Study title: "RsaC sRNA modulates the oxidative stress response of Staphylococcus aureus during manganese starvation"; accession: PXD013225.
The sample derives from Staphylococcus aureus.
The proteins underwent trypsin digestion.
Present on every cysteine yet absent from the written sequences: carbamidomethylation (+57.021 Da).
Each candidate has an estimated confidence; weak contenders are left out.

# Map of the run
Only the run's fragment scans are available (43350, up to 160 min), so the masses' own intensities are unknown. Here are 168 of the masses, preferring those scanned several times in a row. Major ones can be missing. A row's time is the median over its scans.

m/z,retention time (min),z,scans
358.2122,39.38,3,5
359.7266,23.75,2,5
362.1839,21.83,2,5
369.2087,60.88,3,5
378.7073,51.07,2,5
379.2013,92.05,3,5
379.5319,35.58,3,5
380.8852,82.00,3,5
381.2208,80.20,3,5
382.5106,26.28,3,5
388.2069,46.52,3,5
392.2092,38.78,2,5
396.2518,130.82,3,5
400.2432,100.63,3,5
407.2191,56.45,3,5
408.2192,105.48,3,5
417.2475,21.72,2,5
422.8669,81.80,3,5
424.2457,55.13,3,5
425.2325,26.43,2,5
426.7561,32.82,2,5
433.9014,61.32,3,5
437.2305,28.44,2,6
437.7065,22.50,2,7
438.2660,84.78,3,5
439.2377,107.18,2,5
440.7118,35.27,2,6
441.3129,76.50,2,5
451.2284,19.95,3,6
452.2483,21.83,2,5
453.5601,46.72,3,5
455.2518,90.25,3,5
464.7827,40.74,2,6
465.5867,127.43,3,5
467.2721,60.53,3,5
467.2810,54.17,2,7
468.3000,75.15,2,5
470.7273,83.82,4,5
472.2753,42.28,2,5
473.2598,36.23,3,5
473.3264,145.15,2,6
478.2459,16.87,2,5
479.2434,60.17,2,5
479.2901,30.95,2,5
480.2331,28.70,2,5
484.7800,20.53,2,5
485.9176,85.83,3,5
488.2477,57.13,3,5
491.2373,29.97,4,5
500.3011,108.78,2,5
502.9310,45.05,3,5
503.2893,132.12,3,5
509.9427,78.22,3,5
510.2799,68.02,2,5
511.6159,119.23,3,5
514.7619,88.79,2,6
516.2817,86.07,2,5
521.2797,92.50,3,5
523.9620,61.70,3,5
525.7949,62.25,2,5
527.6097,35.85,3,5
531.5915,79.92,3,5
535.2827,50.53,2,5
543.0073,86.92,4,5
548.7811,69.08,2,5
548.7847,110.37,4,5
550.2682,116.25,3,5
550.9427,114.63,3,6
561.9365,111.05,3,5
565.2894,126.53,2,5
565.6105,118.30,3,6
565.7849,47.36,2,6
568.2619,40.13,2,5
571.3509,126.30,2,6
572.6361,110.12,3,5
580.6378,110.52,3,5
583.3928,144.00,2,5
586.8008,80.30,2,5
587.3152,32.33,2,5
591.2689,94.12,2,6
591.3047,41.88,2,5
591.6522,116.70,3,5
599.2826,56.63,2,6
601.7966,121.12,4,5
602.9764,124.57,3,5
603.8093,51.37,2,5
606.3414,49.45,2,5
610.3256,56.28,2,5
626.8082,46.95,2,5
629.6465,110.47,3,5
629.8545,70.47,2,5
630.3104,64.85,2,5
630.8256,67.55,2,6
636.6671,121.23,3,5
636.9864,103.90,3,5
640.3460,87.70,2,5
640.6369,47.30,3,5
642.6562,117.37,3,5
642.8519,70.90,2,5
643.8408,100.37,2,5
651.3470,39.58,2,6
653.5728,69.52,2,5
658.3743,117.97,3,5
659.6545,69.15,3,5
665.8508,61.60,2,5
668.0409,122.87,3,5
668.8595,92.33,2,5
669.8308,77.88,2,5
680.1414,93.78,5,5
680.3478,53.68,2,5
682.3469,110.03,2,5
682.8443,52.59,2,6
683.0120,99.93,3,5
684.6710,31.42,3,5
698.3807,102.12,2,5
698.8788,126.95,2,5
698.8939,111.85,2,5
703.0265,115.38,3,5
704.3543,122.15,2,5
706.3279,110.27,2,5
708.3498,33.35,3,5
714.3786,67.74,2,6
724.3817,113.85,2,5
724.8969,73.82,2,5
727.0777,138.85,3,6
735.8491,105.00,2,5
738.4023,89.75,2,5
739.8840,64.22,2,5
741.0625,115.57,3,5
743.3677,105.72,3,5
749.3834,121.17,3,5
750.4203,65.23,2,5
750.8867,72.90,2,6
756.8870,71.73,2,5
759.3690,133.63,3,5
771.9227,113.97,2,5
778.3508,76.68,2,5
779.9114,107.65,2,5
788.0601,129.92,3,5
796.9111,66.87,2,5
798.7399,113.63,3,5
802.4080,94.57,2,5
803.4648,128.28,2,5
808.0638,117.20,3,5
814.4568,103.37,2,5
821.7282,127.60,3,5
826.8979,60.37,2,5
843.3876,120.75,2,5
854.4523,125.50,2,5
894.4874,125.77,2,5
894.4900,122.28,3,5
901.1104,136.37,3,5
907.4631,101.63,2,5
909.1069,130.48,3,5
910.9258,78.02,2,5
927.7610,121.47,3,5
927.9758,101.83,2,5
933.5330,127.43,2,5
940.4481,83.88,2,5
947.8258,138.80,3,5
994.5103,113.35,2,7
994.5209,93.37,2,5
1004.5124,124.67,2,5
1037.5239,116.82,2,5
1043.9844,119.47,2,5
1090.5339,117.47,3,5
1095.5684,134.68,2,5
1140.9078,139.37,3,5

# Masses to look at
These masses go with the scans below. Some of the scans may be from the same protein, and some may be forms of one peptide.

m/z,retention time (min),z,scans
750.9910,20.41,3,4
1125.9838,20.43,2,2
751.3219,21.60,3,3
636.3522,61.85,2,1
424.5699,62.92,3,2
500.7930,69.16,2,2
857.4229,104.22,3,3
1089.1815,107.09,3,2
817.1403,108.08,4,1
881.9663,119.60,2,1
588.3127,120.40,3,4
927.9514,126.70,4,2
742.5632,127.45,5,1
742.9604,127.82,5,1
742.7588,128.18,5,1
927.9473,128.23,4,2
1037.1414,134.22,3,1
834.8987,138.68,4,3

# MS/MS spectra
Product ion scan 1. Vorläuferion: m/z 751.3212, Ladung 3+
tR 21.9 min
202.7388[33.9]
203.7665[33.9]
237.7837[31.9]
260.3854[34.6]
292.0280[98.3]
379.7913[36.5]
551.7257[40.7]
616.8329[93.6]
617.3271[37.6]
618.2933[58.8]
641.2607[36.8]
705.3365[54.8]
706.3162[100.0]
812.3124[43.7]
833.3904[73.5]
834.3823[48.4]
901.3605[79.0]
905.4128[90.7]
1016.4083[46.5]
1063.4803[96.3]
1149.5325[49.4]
Peaks accounted for: 706.3162 [y6]; 834.3823 [y7]; 905.4128 [y8]; 1063.4803 [y10]; 901.3605 [b10]; 551.7257 [b12(2+)]
Putative peptide: STHGGSDTSANSSGTAQSNN[+0.9840]NTR 0.35 or STHGGSDTSANSSGTAQSN[+0.9840]NNTR 0.25 or STHGGSDTSANSSGTAQSNNN[+0.9840]TR 0.20 or STHGGSDTSANSSGTAQ[+0.9840]SNNNTR 0.05 or anything else 0.15
The doubt is over which residue is modified.

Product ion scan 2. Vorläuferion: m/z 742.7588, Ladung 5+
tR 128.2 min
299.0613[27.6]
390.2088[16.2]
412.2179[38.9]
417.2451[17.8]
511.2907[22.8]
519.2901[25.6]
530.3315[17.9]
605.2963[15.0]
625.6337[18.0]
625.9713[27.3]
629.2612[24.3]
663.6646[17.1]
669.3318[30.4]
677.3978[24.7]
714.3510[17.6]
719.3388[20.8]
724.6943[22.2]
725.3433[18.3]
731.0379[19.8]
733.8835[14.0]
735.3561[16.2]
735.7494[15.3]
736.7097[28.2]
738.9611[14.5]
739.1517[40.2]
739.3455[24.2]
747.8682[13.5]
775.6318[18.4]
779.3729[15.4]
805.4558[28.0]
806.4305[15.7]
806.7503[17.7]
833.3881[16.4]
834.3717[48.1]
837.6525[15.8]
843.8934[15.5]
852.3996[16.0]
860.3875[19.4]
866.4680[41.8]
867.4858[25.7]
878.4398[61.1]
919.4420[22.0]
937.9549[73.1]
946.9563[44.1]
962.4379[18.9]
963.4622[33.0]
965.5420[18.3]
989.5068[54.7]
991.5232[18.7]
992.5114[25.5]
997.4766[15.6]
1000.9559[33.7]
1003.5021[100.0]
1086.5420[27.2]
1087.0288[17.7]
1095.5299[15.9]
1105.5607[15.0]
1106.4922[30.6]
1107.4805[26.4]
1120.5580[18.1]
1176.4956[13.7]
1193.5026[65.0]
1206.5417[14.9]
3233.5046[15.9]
Peaks accounted for: 390.2088 [y3]; 605.2963 [y5]; 719.3388 [y6]; 834.3717 [y7]; 962.4379 [y8]; 1106.4922 [y10]; 1193.5026 [y11]; 860.3875 [b8]; 946.9563 [b18(2+)]; 1003.5021 [b19(2+)]; 669.3318 [b19(3+)]; 1095.5299 [b21(2+)]; 806.7503 [b23(3+)]; 1176.4956 [y11-17]; 843.8934 [y16-18(2+)]; 937.9549 [b18-18(2+)]; 1086.5420 [b21-18(2+)]; 1087.0288 [b21-17(2+)]; 739.1517 [parent-18(5+)]; 739.3455 [parent-17(5+)]
Putative peptide: ISSRDGEDFKRPSSVSGSIPSIN[+0.9840]VSGSQDNNTTNR 0.30 or ISSRDGEDFKRPSSVSGSIPSINVSGSQDNNTTNR at M+1 0.10 or anything else 0.60

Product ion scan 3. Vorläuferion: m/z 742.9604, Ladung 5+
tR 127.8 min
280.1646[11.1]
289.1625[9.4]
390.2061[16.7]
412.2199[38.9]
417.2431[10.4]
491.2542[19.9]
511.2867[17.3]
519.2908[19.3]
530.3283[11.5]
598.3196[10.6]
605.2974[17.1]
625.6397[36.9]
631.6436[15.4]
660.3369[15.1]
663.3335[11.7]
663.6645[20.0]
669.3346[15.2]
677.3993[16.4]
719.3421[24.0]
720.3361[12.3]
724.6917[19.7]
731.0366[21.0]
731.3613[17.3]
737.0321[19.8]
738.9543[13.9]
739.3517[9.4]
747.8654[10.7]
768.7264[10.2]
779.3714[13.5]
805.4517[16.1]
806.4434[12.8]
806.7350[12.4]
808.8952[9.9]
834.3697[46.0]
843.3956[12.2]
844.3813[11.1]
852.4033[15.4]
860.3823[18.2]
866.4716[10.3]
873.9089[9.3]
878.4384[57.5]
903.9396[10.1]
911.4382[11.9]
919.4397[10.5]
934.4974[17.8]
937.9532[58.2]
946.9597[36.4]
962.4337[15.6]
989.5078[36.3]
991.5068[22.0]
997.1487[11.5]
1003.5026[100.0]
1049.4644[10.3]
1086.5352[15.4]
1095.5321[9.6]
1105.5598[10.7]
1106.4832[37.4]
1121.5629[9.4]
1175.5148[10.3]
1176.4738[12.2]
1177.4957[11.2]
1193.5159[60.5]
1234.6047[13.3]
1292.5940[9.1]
Peaks accounted for: 289.1625 [y2]; 390.2061 [y3]; 491.2542 [y4]; 605.2974 [y5]; 719.3421 [y6]; 834.3697 [y7]; 962.4337 [y8]; 1049.4644 [y9]; 1106.4832 [y10]; 1193.5159 [y11]; 1292.5940 [y12]; 852.4033 [y16(2+)]; 860.3823 [b8]; 946.9597 [b18(2+)]; 631.6436 [b18(3+)]; 1003.5026 [b19(2+)]; 669.3346 [b19(3+)]; 1095.5321 [b21(2+)]; 1175.5148 [y11-18]; 1176.4738 [y11-17]; 843.3956 [y16-18(2+)]; 937.9532 [b18-18(2+)]; 1086.5352 [b21-18(2+)]; 738.9543 [parent-18(5+)]; 412.2199 [int PSIN]; 511.2867 [int PSINV]; 598.3196 [int PSINVS]
Putative peptide: ISSRDGEDFKRPSSVSGSIPSINVSGSQDNNTTNR at M+2 0.65 or ISSRDGEDFKRPSSVSGSIPSIN[+0.9840]VSGSQDNNTTNR at M+1 0.25
The extra dalton could be deamidation or an isotope peak.

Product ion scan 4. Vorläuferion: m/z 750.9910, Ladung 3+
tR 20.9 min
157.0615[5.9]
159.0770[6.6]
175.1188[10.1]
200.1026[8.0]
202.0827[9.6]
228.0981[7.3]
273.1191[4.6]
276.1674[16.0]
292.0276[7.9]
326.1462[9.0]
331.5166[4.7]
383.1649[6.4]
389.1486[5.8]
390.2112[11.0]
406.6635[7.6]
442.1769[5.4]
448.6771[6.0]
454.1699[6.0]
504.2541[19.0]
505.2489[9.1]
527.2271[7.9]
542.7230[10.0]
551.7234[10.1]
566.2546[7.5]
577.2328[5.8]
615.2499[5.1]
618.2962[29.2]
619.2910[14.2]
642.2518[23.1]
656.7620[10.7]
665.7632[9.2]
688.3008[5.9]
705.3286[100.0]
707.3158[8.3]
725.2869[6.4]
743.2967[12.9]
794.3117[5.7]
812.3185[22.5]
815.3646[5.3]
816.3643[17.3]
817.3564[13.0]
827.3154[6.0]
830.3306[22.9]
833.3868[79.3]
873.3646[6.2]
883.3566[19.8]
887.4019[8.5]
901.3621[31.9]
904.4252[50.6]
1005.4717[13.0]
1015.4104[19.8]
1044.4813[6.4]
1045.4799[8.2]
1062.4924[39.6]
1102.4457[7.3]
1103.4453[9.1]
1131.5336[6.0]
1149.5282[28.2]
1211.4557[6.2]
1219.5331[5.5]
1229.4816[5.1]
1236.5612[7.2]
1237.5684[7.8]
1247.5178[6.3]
Peaks accounted for: 175.1188 [y1]; 276.1674 [y2]; 390.2112 [y3]; 504.2541 [y4]; 618.2962 [y5]; 705.3286 [y6]; 833.3868 [y7]; 904.4252 [y8]; 1005.4717 [y9]; 1062.4924 [y10]; 1149.5282 [y11]; 1236.5612 [y12]; 326.1462 [b3]; 383.1649 [b4]; 527.2271 [b6]; 642.2518 [b7]; 743.2967 [b8]; 830.3306 [b9]; 901.3621 [b10]; 1015.4104 [b11]; 1102.4457 [b12]; 551.7234 [b12(2+)]; 688.3008 [y6-17]; 816.3643 [y7-17]; 887.4019 [y8-17]; 1044.4813 [y10-18]; 1219.5331 [y12-17]; 725.2869 [b8-18]; 812.3185 [b9-18]; 406.6635 [b9-18(2+)]; 883.3566 [b10-18]; 442.1769 [b10-18(2+)]; 542.7230 [b12-18(2+)]; 1229.4816 [b14-17]; 665.7632 [b15-17(2+)]; 159.0770 [int SA]; 200.1026 [int AQ]; 202.0827 [int NS]; 273.1191 [int SAN]; 1045.4799 [y10-18 iso1]; 1103.4453 [b12 iso1]; 1237.5684 [y12 iso1]
Putative peptide: STHGGSDTSANSSGTAQSNNNTR 0.99

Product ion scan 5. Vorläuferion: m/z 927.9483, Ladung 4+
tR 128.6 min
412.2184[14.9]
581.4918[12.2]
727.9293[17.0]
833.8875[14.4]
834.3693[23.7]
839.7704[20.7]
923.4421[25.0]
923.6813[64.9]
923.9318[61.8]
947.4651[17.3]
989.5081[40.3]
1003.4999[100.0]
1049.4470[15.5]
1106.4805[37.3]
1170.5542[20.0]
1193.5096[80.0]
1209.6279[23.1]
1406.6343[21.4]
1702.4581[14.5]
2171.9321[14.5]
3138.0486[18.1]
Peaks accounted for: 834.3693 [y7]; 1106.4805 [y10]; 1193.5096 [y11]; 1406.6343 [y13]; 1003.4999 [b19(2+)]; 923.4421 [parent-18(4+)]; 412.2184 [int PSIN]
Putative peptide: ISSRDGEDFKRPSSVSGSIPSINVSGSQDNNTTNR 0.60 or anything else 0.40

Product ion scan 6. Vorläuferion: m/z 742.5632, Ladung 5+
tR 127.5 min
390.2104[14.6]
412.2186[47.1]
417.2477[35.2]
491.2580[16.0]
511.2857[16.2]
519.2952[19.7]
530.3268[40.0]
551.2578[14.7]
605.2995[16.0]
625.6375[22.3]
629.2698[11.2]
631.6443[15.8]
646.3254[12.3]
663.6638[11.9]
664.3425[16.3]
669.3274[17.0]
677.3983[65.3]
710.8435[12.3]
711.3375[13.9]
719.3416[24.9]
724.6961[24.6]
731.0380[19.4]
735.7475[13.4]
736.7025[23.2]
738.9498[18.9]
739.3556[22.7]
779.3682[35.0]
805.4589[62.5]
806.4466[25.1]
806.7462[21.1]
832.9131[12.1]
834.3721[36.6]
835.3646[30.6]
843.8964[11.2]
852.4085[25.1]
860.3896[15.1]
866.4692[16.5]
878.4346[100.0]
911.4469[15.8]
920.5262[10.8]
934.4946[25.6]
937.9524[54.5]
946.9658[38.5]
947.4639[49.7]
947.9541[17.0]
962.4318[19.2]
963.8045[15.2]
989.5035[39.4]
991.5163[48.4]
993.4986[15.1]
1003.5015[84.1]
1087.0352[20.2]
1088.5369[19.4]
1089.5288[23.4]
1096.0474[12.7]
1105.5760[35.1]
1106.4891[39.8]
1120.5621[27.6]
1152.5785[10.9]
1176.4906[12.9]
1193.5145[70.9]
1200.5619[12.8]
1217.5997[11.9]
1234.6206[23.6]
Peaks accounted for: 390.2104 [y3]; 491.2580 [y4]; 605.2995 [y5]; 719.3416 [y6]; 834.3721 [y7]; 962.4318 [y8]; 1106.4891 [y10]; 1193.5145 [y11]; 852.4085 [y16(2+)]; 646.3254 [b11(2+)]; 946.9658 [b18(2+)]; 631.6443 [b18(3+)]; 1003.5015 [b19(2+)]; 1176.4906 [y11-17]; 843.8964 [y16-17(2+)]; 1200.5619 [y24-18(2+)]; 937.9524 [b18-18(2+)]; 1087.0352 [b21-17(2+)]; 412.2186 [int PSIN]; 511.2857 [int PSINV]; 947.4639 [b18(2+) iso1]
Putative peptide: ISSRDGEDFKRPSSVSGSIPSINVSGSQDNNTTNR 0.90

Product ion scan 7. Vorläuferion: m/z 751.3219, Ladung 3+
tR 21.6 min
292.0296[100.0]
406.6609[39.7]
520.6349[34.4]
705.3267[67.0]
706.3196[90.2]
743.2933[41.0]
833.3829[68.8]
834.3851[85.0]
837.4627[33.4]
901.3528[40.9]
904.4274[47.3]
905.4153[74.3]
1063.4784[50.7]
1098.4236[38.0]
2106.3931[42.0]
Peaks accounted for: 706.3196 [y6]; 834.3851 [y7]; 905.4153 [y8]; 1063.4784 [y10]; 743.2933 [b8]; 901.3528 [b10]; 406.6609 [b9-18(2+)]
Putative peptide: STHGGSDTSANSSGTAQSNN[+0.9840]NTR 0.30 or STHGGSDTSANSSGTAQSNNN[+0.9840]TR 0.25 or STHGGSDTSANSSGTAQSN[+0.9840]NNTR 0.20 or anything else 0.25
The doubt is over which residue is modified.

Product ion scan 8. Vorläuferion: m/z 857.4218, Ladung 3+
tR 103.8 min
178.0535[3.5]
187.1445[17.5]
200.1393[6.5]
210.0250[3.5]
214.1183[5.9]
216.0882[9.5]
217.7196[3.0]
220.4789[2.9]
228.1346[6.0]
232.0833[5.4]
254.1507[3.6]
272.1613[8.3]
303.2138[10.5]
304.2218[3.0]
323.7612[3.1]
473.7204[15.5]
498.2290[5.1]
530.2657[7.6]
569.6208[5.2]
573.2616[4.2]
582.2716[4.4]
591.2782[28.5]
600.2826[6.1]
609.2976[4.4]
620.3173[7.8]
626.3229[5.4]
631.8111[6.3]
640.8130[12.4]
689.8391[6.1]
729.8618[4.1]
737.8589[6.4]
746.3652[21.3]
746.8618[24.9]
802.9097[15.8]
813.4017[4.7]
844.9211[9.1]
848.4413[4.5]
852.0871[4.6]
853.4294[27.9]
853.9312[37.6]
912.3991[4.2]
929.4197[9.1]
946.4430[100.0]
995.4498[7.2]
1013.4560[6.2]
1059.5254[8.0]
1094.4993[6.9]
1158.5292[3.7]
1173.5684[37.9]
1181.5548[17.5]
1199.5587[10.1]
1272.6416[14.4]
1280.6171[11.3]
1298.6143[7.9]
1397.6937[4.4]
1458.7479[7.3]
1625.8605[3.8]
Peaks accounted for: 620.3173 [y5]; 946.4430 [y8]; 473.7204 [y8(2+)]; 1059.5254 [y9]; 530.2657 [y9(2+)]; 1173.5684 [y10]; 1272.6416 [y11]; 1458.7479 [y13]; 729.8618 [y13(2+)]; 609.2976 [b6]; 912.3991 [b9]; 1013.4560 [b10]; 1199.5587 [b12]; 600.2826 [b12(2+)]; 1298.6143 [b13]; 1397.6937 [b14]; 929.4197 [y8-17]; 591.2782 [b6-18]; 995.4498 [b10-18]; 498.2290 [b10-18(2+)]; 1094.4993 [b11-18]; 1181.5548 [b12-18]; 1280.6171 [b13-18]; 640.8130 [b13-18(2+)]; 200.1393 [int NL-28]; 214.1183 [int VN]; 228.1346 [int NL]
Putative peptide: LAADHTSESTVSVVNLPNDEMKGR 0.90

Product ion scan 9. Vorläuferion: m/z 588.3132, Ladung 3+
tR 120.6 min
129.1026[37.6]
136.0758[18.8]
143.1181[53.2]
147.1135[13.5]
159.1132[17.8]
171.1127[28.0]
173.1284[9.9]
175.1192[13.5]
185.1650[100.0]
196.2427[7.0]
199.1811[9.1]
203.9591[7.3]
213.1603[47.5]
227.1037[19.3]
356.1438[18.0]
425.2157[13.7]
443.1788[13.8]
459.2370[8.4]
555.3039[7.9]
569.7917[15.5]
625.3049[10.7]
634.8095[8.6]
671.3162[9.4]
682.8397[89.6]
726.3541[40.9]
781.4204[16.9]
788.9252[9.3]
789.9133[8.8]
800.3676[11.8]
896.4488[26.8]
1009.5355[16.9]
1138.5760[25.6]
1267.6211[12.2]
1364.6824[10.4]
Peaks accounted for: 175.1192 [y1]; 425.2157 [y3]; 781.4204 [y6]; 896.4488 [y7]; 1009.5355 [y8]; 1138.5760 [y9]; 569.7917 [y9(2+)]; 1267.6211 [y10]; 1364.6824 [y11]; 682.8397 [y11(2+)]; 726.3541 [y12(2+)]; 213.1603 [b2]; 625.3049 [y10-18(2+)]; 185.1650 [a2]; 227.1037 [int PE]; 356.1438 [int PEE]; 443.1788 [int SPEE]; 136.0758 [immonium Y]
Putative peptide: VIVSPEEIDDLKSYR 0.99

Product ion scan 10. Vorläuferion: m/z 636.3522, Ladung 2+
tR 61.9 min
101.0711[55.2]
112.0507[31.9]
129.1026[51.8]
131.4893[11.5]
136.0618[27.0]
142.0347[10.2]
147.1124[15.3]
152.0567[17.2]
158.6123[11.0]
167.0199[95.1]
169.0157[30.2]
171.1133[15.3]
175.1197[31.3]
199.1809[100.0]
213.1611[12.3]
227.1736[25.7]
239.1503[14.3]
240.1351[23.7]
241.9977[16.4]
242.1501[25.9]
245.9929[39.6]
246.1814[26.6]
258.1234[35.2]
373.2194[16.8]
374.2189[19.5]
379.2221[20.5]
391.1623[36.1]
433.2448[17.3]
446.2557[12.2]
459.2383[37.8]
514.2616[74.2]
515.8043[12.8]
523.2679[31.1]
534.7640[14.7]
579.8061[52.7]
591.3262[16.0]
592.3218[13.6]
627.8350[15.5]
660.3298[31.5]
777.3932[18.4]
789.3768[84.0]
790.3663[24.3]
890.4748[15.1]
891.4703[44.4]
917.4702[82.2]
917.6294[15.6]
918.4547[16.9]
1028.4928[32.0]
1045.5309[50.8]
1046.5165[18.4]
Peaks accounted for: 175.1197 [y1]; 660.3298 [y5]; 789.3768 [y6]; 917.4702 [y7]; 459.2383 [y7(2+)]; 1045.5309 [y8]; 523.2679 [y8(2+)]; 579.8061 [y9(2+)]; 227.1736 [b2]; 514.2616 [y4-17]; 1028.4928 [y8-17]; 199.1809 [a2]; 627.8350 [parent-17(2+)]; 242.1501 [int LQ]; 101.0711 [immonium Q]
Putative peptide: LLQKEENLER 0.99

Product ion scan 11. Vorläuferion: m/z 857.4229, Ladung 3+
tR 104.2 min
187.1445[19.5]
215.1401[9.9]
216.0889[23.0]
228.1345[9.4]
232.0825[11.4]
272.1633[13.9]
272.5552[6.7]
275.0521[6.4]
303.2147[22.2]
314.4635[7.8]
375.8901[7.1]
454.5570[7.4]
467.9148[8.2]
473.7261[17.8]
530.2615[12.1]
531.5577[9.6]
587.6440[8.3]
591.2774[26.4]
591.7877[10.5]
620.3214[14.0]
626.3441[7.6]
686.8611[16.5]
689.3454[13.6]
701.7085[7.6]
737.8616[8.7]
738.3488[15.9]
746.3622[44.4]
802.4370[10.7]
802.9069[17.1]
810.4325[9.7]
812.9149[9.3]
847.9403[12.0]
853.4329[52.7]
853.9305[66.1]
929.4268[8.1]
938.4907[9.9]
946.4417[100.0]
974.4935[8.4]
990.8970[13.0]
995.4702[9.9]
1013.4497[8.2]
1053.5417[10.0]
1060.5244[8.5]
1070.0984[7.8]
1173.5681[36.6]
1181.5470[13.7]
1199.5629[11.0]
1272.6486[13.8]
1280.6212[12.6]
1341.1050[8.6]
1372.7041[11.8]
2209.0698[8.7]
The same precursor as scan 8 and at about the same time. Shared peaks include scan 8's b10, b12, y5, y8, y8(2+), y9(2+), y10 and y11.
Peaks accounted for: 620.3214 [y5]; 946.4417 [y8]; 473.7261 [y8(2+)]; 530.2615 [y9(2+)]; 1173.5681 [y10]; 1272.6486 [y11]; 1013.4497 [b10]; 1199.5629 [b12]; 812.9149 [b16(2+)]; 929.4268 [y8-17]; 1181.5470 [b12-18]; 1280.6212 [b13-18]
Putative peptide: LAADHTSESTVSVVNLPNDEMKGR 0.90

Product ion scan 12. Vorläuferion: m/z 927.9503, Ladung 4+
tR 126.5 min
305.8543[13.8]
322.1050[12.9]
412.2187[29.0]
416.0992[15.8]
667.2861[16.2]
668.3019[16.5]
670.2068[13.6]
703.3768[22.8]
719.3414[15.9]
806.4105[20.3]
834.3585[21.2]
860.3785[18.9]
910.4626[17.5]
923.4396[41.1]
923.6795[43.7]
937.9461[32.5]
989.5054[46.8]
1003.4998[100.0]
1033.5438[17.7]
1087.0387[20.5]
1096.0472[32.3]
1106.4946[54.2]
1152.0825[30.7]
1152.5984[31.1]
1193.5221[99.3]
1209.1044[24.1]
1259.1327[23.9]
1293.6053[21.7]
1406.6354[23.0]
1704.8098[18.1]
The same neutral mass as scan 6, in a different charge state. Shared peaks include that scan's b19(2+), y6, y7, y10 and y11.
Peaks accounted for: 719.3414 [y6]; 834.3585 [y7]; 1106.4946 [y10]; 1193.5221 [y11]; 1406.6354 [y13]; 860.3785 [b8]; 1003.4998 [b19(2+)]; 1152.0825 [b22(2+)]; 1209.1044 [b23(2+)]; 806.4105 [b23(3+)]; 937.9461 [b18-18(2+)]; 1087.0387 [b21-17(2+)]; 923.4396 [parent-18(4+)]; 923.6795 [parent-17(4+)]; 412.2187 [int PSIN]
Putative peptide: ISSRDGEDFKRPSSVSGSIPSINVSGSQDNNTTNR 0.60 or anything else 0.40

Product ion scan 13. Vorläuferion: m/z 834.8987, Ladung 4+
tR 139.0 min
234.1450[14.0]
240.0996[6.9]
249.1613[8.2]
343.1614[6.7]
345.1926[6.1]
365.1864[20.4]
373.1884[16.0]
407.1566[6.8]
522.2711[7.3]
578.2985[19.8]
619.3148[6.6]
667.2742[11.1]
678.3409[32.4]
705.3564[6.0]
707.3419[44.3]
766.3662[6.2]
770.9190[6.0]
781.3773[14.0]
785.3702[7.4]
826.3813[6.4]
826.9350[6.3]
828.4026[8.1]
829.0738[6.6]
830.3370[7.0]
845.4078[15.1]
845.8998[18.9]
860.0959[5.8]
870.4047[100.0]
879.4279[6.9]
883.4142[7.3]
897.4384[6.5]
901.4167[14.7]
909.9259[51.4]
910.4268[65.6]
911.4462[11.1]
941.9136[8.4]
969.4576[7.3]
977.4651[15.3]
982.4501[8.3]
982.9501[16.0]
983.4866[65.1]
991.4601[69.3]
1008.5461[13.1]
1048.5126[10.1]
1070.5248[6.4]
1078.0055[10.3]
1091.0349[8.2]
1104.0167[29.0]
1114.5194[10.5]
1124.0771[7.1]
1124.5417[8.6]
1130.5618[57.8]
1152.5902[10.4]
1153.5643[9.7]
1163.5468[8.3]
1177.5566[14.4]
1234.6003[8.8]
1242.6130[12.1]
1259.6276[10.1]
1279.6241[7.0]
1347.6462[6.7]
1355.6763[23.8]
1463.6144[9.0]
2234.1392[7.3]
Peaks accounted for: 234.1450 [y2]; 365.1864 [y3]; 578.2985 [y5]; 707.3419 [y6]; 870.4047 [y7]; 983.4866 [y8]; 1130.5618 [y9]; 1355.6763 [y11]; 678.3409 [y11(2+)]; 705.3564 [b6]; 781.3773 [b14(2+)]; 845.4078 [b15(2+)]; 909.9259 [b16(2+)]; 991.4601 [b17(2+)]; 1104.0167 [b19(2+)]; 1177.5566 [b20(2+)]; 785.3702 [b20(3+)]; 879.4279 [y14-18(2+)]; 901.4167 [b16-17(2+)]; 982.4501 [b17-18(2+)]; 982.9501 [b17-17(2+)]; 343.1614 [int ENV]; 373.1884 [int PQF]; 407.1566 [int YEN]; 910.4268 [b16(2+) iso1]
Putative peptide: VKQYGENSFVGHSQQEYPQFLYENVMSK 0.90

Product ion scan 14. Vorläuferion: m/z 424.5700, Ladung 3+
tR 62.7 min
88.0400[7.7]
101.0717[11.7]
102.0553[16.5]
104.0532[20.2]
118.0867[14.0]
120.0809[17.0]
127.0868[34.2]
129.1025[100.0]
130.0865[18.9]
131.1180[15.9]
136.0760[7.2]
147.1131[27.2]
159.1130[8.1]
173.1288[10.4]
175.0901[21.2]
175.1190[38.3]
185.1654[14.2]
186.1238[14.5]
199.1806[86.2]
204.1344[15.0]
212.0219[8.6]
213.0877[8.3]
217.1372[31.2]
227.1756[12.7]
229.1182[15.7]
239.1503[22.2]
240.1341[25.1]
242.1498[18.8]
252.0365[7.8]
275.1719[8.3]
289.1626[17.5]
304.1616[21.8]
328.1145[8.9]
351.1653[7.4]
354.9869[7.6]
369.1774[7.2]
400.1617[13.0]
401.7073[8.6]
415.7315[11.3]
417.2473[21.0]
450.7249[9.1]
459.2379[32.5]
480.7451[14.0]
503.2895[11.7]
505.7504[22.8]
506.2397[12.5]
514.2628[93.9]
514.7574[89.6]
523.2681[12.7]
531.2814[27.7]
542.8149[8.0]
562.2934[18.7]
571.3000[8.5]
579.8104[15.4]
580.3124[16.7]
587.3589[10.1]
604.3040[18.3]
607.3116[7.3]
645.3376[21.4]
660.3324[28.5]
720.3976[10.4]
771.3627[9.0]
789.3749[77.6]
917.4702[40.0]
Same neutral mass as scan 10, at another charge. Shared peaks include scan 10's b2, y1, y5, y6, y7, y7(2+), y8(2+) and y9(2+).
Peaks accounted for: 175.1190 [y1]; 304.1616 [y2]; 417.2473 [y3]; 660.3324 [y5]; 789.3749 [y6]; 917.4702 [y7]; 459.2379 [y7(2+)]; 523.2681 [y8(2+)]; 579.8104 [y9(2+)]; 227.1756 [b2]; 514.2628 [y4-17]; 771.3627 [y6-18]; 450.7249 [y7-17(2+)]; 514.7574 [y8-17(2+)]; 571.3000 [y9-17(2+)]; 199.1806 [a2]; 242.1498 [int LQ]; 101.0717 [immonium Q]; 102.0553 [immonium E]; 580.3124 [y9(2+) iso1]
Putative peptide: LLQKEENLER 0.99

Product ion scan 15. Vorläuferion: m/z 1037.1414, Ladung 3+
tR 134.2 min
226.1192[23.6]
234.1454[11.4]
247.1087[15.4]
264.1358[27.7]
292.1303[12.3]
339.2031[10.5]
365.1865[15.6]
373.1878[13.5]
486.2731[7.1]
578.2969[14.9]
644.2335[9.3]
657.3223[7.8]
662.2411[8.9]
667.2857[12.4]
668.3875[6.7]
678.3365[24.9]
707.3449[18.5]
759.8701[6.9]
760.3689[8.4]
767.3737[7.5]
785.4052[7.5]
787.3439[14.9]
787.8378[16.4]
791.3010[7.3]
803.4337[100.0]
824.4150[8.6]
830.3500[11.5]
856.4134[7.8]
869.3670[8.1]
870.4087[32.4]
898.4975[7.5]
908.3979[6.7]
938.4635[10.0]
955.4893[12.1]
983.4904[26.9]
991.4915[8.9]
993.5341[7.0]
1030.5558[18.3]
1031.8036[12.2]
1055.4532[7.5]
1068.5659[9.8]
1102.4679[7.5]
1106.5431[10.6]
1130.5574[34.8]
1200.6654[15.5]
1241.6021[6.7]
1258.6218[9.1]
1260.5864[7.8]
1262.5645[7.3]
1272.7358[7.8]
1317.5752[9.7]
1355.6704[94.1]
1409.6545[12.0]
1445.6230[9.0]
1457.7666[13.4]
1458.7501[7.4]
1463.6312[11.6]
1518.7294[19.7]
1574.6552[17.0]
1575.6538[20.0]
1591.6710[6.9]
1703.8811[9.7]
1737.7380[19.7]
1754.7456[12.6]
Against scan 13, the neutral mass is about 227.16 Da lighter. Recurring here: scan 13's y3, y5, y6, y7, y8, y9, y11 and y11(2+).
Peaks accounted for: 234.1454 [y2]; 365.1865 [y3]; 578.2969 [y5]; 707.3449 [y6]; 870.4087 [y7]; 983.4904 [y8]; 1130.5574 [y9]; 1258.6218 [y10]; 1355.6704 [y11]; 678.3365 [y11(2+)]; 1518.7294 [y12]; 759.8701 [y12(2+)]; 1409.6545 [y24(2+)]; 292.1303 [b2]; 1591.6710 [b14]; 1754.7456 [b15]; 1241.6021 [y10-17]; 662.2411 [b6-17]; 1102.4679 [b10-17]; 1445.6230 [b13-17]; 1574.6552 [b14-17]; 787.3439 [b14-18(2+)]; 787.8378 [b14-17(2+)]; 1737.7380 [b15-17]; 869.3670 [b15-17(2+)]; 1055.4532 [b18-17(2+)]; 264.1358 [a2]; 226.1192 [int PQ]; 373.1878 [int PQF]; 486.2731 [int PQFL]; 760.3689 [y12(2+) iso1]; 1575.6538 [b14-17 iso1]
Putative peptide: QYGENSFVGHSQQEYPQFLYENVMSK 0.90

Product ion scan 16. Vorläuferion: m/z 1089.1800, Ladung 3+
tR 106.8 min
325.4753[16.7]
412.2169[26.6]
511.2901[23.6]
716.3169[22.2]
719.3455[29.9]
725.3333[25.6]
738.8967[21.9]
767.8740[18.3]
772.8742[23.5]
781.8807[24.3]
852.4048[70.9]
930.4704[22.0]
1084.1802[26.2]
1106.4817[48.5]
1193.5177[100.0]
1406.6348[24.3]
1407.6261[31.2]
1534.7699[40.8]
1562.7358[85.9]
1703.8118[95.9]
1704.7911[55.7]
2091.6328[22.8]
Compared with scan 6, this peptide measures about 443.26 Da lighter. Recurring here: scan 6's y6, y10, y11 and y16(2+). Shifted by that mass, divided by the ion's charge: that scan's b18(2+) to 725.3333 (b14(2+) here), b19(2+) to 781.8807 (b15(2+) here).
Peaks accounted for: 719.3455 [y6]; 1106.4817 [y10]; 1193.5177 [y11]; 1406.6348 [y13]; 1703.8118 [y16]; 852.4048 [y16(2+)]; 725.3333 [b14(2+)]; 1562.7358 [b15]; 781.8807 [b15(2+)]; 930.4704 [b18(2+)]; 716.3169 [b14-18(2+)]; 772.8742 [b15-18(2+)]; 511.2901 [int PSINV]; 1407.6261 [y13 iso1]
Putative peptide: DGEDFKRPSSVSGSIPSINVSGSQDNNTTNR 0.60 or anything else 0.40

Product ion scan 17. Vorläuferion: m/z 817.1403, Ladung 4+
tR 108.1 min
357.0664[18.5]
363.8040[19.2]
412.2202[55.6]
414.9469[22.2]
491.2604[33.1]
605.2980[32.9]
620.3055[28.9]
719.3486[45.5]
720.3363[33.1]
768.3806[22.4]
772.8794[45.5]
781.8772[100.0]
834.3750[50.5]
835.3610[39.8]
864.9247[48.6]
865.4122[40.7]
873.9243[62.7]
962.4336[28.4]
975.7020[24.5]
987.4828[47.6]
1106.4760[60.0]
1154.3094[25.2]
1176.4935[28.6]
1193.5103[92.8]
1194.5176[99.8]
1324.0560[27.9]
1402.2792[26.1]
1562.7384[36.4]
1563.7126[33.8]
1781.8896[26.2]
Against scan 6, the neutral mass is about 443.25 Da lighter. The peaks in common include scan 6's y4, y5, y6, y7, y8, y10 and y11. Moved by the same mass, divided by the ion's charge: that scan's b19(2+) to 781.8772 (b15(2+) here).
Peaks accounted for: 491.2604 [y4]; 605.2980 [y5]; 719.3486 [y6]; 834.3750 [y7]; 962.4336 [y8]; 1106.4760 [y10]; 1193.5103 [y11]; 1562.7384 [b15]; 781.8772 [b15(2+)]; 873.9243 [b17(2+)]; 987.4828 [b19(2+)]; 1176.4935 [y11-17]; 772.8794 [b15-18(2+)]; 864.9247 [b17-18(2+)]; 865.4122 [b17-17(2+)]; 412.2202 [int PSIN]; 1194.5176 [y11 iso1]
Putative peptide: DGEDFKRPSSVSGSIPSINVSGSQDNNTTNR 0.90

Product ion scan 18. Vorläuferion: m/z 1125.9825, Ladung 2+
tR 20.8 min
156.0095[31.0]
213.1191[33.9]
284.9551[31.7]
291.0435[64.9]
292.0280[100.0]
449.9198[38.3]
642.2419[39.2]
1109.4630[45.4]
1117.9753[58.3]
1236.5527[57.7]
Peaks accounted for: 1236.5527 [y12]; 642.2419 [b7]
Putative peptide: STHGGSDTSANSSGTAQSNNNTR 0.60 or anything else 0.40

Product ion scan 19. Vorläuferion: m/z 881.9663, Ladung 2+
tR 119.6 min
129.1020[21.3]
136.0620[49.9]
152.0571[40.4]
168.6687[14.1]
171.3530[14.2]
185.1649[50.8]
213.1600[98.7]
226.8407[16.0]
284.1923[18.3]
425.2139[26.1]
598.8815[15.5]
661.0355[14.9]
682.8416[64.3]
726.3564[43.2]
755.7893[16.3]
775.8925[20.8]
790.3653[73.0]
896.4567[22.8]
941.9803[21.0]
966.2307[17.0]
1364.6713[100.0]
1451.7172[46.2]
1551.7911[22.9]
Same neutral mass as scan 9, in a different charge state. Shared peaks include that scan's b2, y3, y7, y11, y11(2+) and y12(2+).
Peaks accounted for: 425.2139 [y3]; 896.4567 [y7]; 1364.6713 [y11]; 682.8416 [y11(2+)]; 1451.7172 [y12]; 726.3564 [y12(2+)]; 775.8925 [y13(2+)]; 213.1600 [b2]; 185.1649 [a2]
Putative peptide: VIVSPEEIDDLKSYR 0.90

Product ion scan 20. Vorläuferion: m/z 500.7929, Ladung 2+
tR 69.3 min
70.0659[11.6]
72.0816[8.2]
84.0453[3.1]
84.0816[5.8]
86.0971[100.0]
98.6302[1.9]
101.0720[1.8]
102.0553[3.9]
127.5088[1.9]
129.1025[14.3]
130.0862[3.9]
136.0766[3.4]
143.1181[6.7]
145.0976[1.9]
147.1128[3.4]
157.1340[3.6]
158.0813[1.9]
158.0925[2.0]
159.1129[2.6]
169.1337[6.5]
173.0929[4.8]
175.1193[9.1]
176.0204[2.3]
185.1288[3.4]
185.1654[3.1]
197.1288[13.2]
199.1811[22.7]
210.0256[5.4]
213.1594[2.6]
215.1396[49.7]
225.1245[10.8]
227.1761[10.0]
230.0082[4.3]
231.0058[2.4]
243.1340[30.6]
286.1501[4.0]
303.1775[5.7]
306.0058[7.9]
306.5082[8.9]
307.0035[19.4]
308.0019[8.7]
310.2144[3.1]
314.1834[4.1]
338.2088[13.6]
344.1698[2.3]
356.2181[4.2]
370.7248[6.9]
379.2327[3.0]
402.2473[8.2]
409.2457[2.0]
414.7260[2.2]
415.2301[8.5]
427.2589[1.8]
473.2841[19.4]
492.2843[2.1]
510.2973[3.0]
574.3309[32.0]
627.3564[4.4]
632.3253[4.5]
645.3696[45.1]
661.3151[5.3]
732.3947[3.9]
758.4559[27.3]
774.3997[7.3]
Peaks accounted for: 175.1193 [y1]; 303.1775 [y2]; 402.2473 [y3]; 473.2841 [y4]; 574.3309 [y5]; 645.3696 [y6]; 758.4559 [y7]; 243.1340 [b2]; 356.2181 [b3]; 427.2589 [b4]; 158.0925 [y1-17]; 286.1501 [y2-17]; 627.3564 [y6-18]; 314.1834 [y6-18(2+)]; 370.7248 [y7-18(2+)]; 225.1245 [b2-18]; 338.2088 [b3-18]; 409.2457 [b4-18]; 510.2973 [b5-18]; 102.0553 [a1]; 215.1396 [a2]; 492.2843 [parent-17(2+)]; 145.0976 [int AT-28]; 157.1340 [int LA-28]; 173.0929 [int AT]; 185.1288 [int LA]; 199.1811 [int LL-28]; 227.1761 [int LL]; 72.0816 [immonium V]; 84.0453 [immonium E-18]; 86.0971 [immonium L/I]; 101.0720 [immonium Q]
Putative peptide: ELLATAVQR 0.99

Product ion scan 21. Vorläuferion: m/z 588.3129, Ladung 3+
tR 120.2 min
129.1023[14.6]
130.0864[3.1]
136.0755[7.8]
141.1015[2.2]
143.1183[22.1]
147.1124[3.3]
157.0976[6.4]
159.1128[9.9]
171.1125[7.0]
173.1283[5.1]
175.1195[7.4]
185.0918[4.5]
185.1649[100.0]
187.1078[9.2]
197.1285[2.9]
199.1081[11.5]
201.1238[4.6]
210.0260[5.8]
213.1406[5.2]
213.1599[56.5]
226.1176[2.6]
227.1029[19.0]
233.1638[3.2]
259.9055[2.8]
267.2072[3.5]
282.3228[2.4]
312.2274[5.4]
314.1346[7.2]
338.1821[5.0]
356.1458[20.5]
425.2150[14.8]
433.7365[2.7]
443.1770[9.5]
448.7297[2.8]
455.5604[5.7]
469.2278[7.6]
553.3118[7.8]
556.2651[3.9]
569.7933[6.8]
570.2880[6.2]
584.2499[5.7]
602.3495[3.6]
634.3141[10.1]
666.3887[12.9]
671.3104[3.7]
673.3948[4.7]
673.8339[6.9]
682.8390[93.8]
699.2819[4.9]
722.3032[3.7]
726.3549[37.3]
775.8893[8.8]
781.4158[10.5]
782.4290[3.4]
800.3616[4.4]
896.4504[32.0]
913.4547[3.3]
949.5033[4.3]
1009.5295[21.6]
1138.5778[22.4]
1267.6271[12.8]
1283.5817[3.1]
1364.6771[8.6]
Same precursor as scan 9 and at about the same time. Shared peaks include scan 9's y7, y8, y9, y9(2+), y10, y11, y11(2+) and y12(2+).
Peaks accounted for: 175.1195 [y1]; 338.1821 [y2]; 425.2150 [y3]; 553.3118 [y4]; 666.3887 [y5]; 781.4158 [y6]; 896.4504 [y7]; 448.7297 [y7(2+)]; 1009.5295 [y8]; 1138.5778 [y9]; 569.7933 [y9(2+)]; 1267.6271 [y10]; 634.3141 [y10(2+)]; 1364.6771 [y11]; 682.8390 [y11(2+)]; 726.3549 [y12(2+)]; 775.8893 [y13(2+)]; 213.1599 [b2]; 312.2274 [b3]; 673.8339 [y11-18(2+)]; 185.1649 [a2]; 157.0976 [int SP-28]; 159.1128 [int VS-28]; 185.0918 [int SP]; 187.1078 [int VS]; 199.1081 [int PE-28]; 227.1029 [int PE]; 314.1346 [int SPE]; 356.1458 [int PEE]; 443.1770 [int SPEE]; 469.2278 [int PEEI]; 699.2819 [int PEEIDD]; 136.0755 [immonium Y]
Putative peptide: VIVSPEEIDDLKSYR 0.99

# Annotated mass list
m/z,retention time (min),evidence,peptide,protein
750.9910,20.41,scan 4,STHGGSDTSANSSGTAQSNNNTR,pbp2
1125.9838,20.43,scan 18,STHGGSDTSANSSGTAQSNNNTR (uncertain),"pbp2, if the peptide is right"
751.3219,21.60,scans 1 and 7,STHGGSDTSANSSGTAQSNN[+0.9840]NTR (site uncertain),pbp2
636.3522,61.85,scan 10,LLQKEENLER,rny
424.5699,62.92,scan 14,LLQKEENLER,rny
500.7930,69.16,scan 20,ELLATAVQR,rny
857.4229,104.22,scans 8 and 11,LAADHTSESTVSVVNLPNDEMKGR,rny
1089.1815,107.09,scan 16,DGEDFKRPSSVSGSIPSINVSGSQDNNTTNR (uncertain),"pbp2, if the peptide is right"
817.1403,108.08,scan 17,DGEDFKRPSSVSGSIPSINVSGSQDNNTTNR,pbp2
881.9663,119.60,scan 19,VIVSPEEIDDLKSYR,rny
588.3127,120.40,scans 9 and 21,VIVSPEEIDDLKSYR,rny
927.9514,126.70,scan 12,ISSRDGEDFKRPSSVSGSIPSINVSGSQDNNTTNR (uncertain),"pbp2, if the peptide is right"
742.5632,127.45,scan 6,ISSRDGEDFKRPSSVSGSIPSINVSGSQDNNTTNR,pbp2
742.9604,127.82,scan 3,ISSRDGEDFKRPSSVSGSIPSINVSGSQDNNTTNR at M+2 (uncertain),pbp2
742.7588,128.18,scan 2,ISSRDGEDFKRPSSVSGSIPSIN[+0.9840]VSGSQDNNTTNR (only a guess),"pbp2, if the peptide is right"
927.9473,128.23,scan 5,ISSRDGEDFKRPSSVSGSIPSINVSGSQDNNTTNR (uncertain),"pbp2, if the peptide is right"
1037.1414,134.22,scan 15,QYGENSFVGHSQQEYPQFLYENVMSK,pbp2
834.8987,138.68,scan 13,VKQYGENSFVGHSQQEYPQFLYENVMSK,pbp2

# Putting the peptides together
- Scans 1, 3, 4, 6, 13, 15 and 17: 5 peptides of Penicillin binding protein 2 (pbp2, A0A6F8Z5L1). These scans cover residues 644-729 of its 744 residues. Scans 2, 5, 7, 12, 16 and 18 may belong here too.
- Scans 8, 9, 10, 11, 14, 19, 20 and 21: 4 peptides of Ribonuclease Y (rny, P67277). These scans cover residues 90-99, 191-223 and 471-485 of its 519 residues.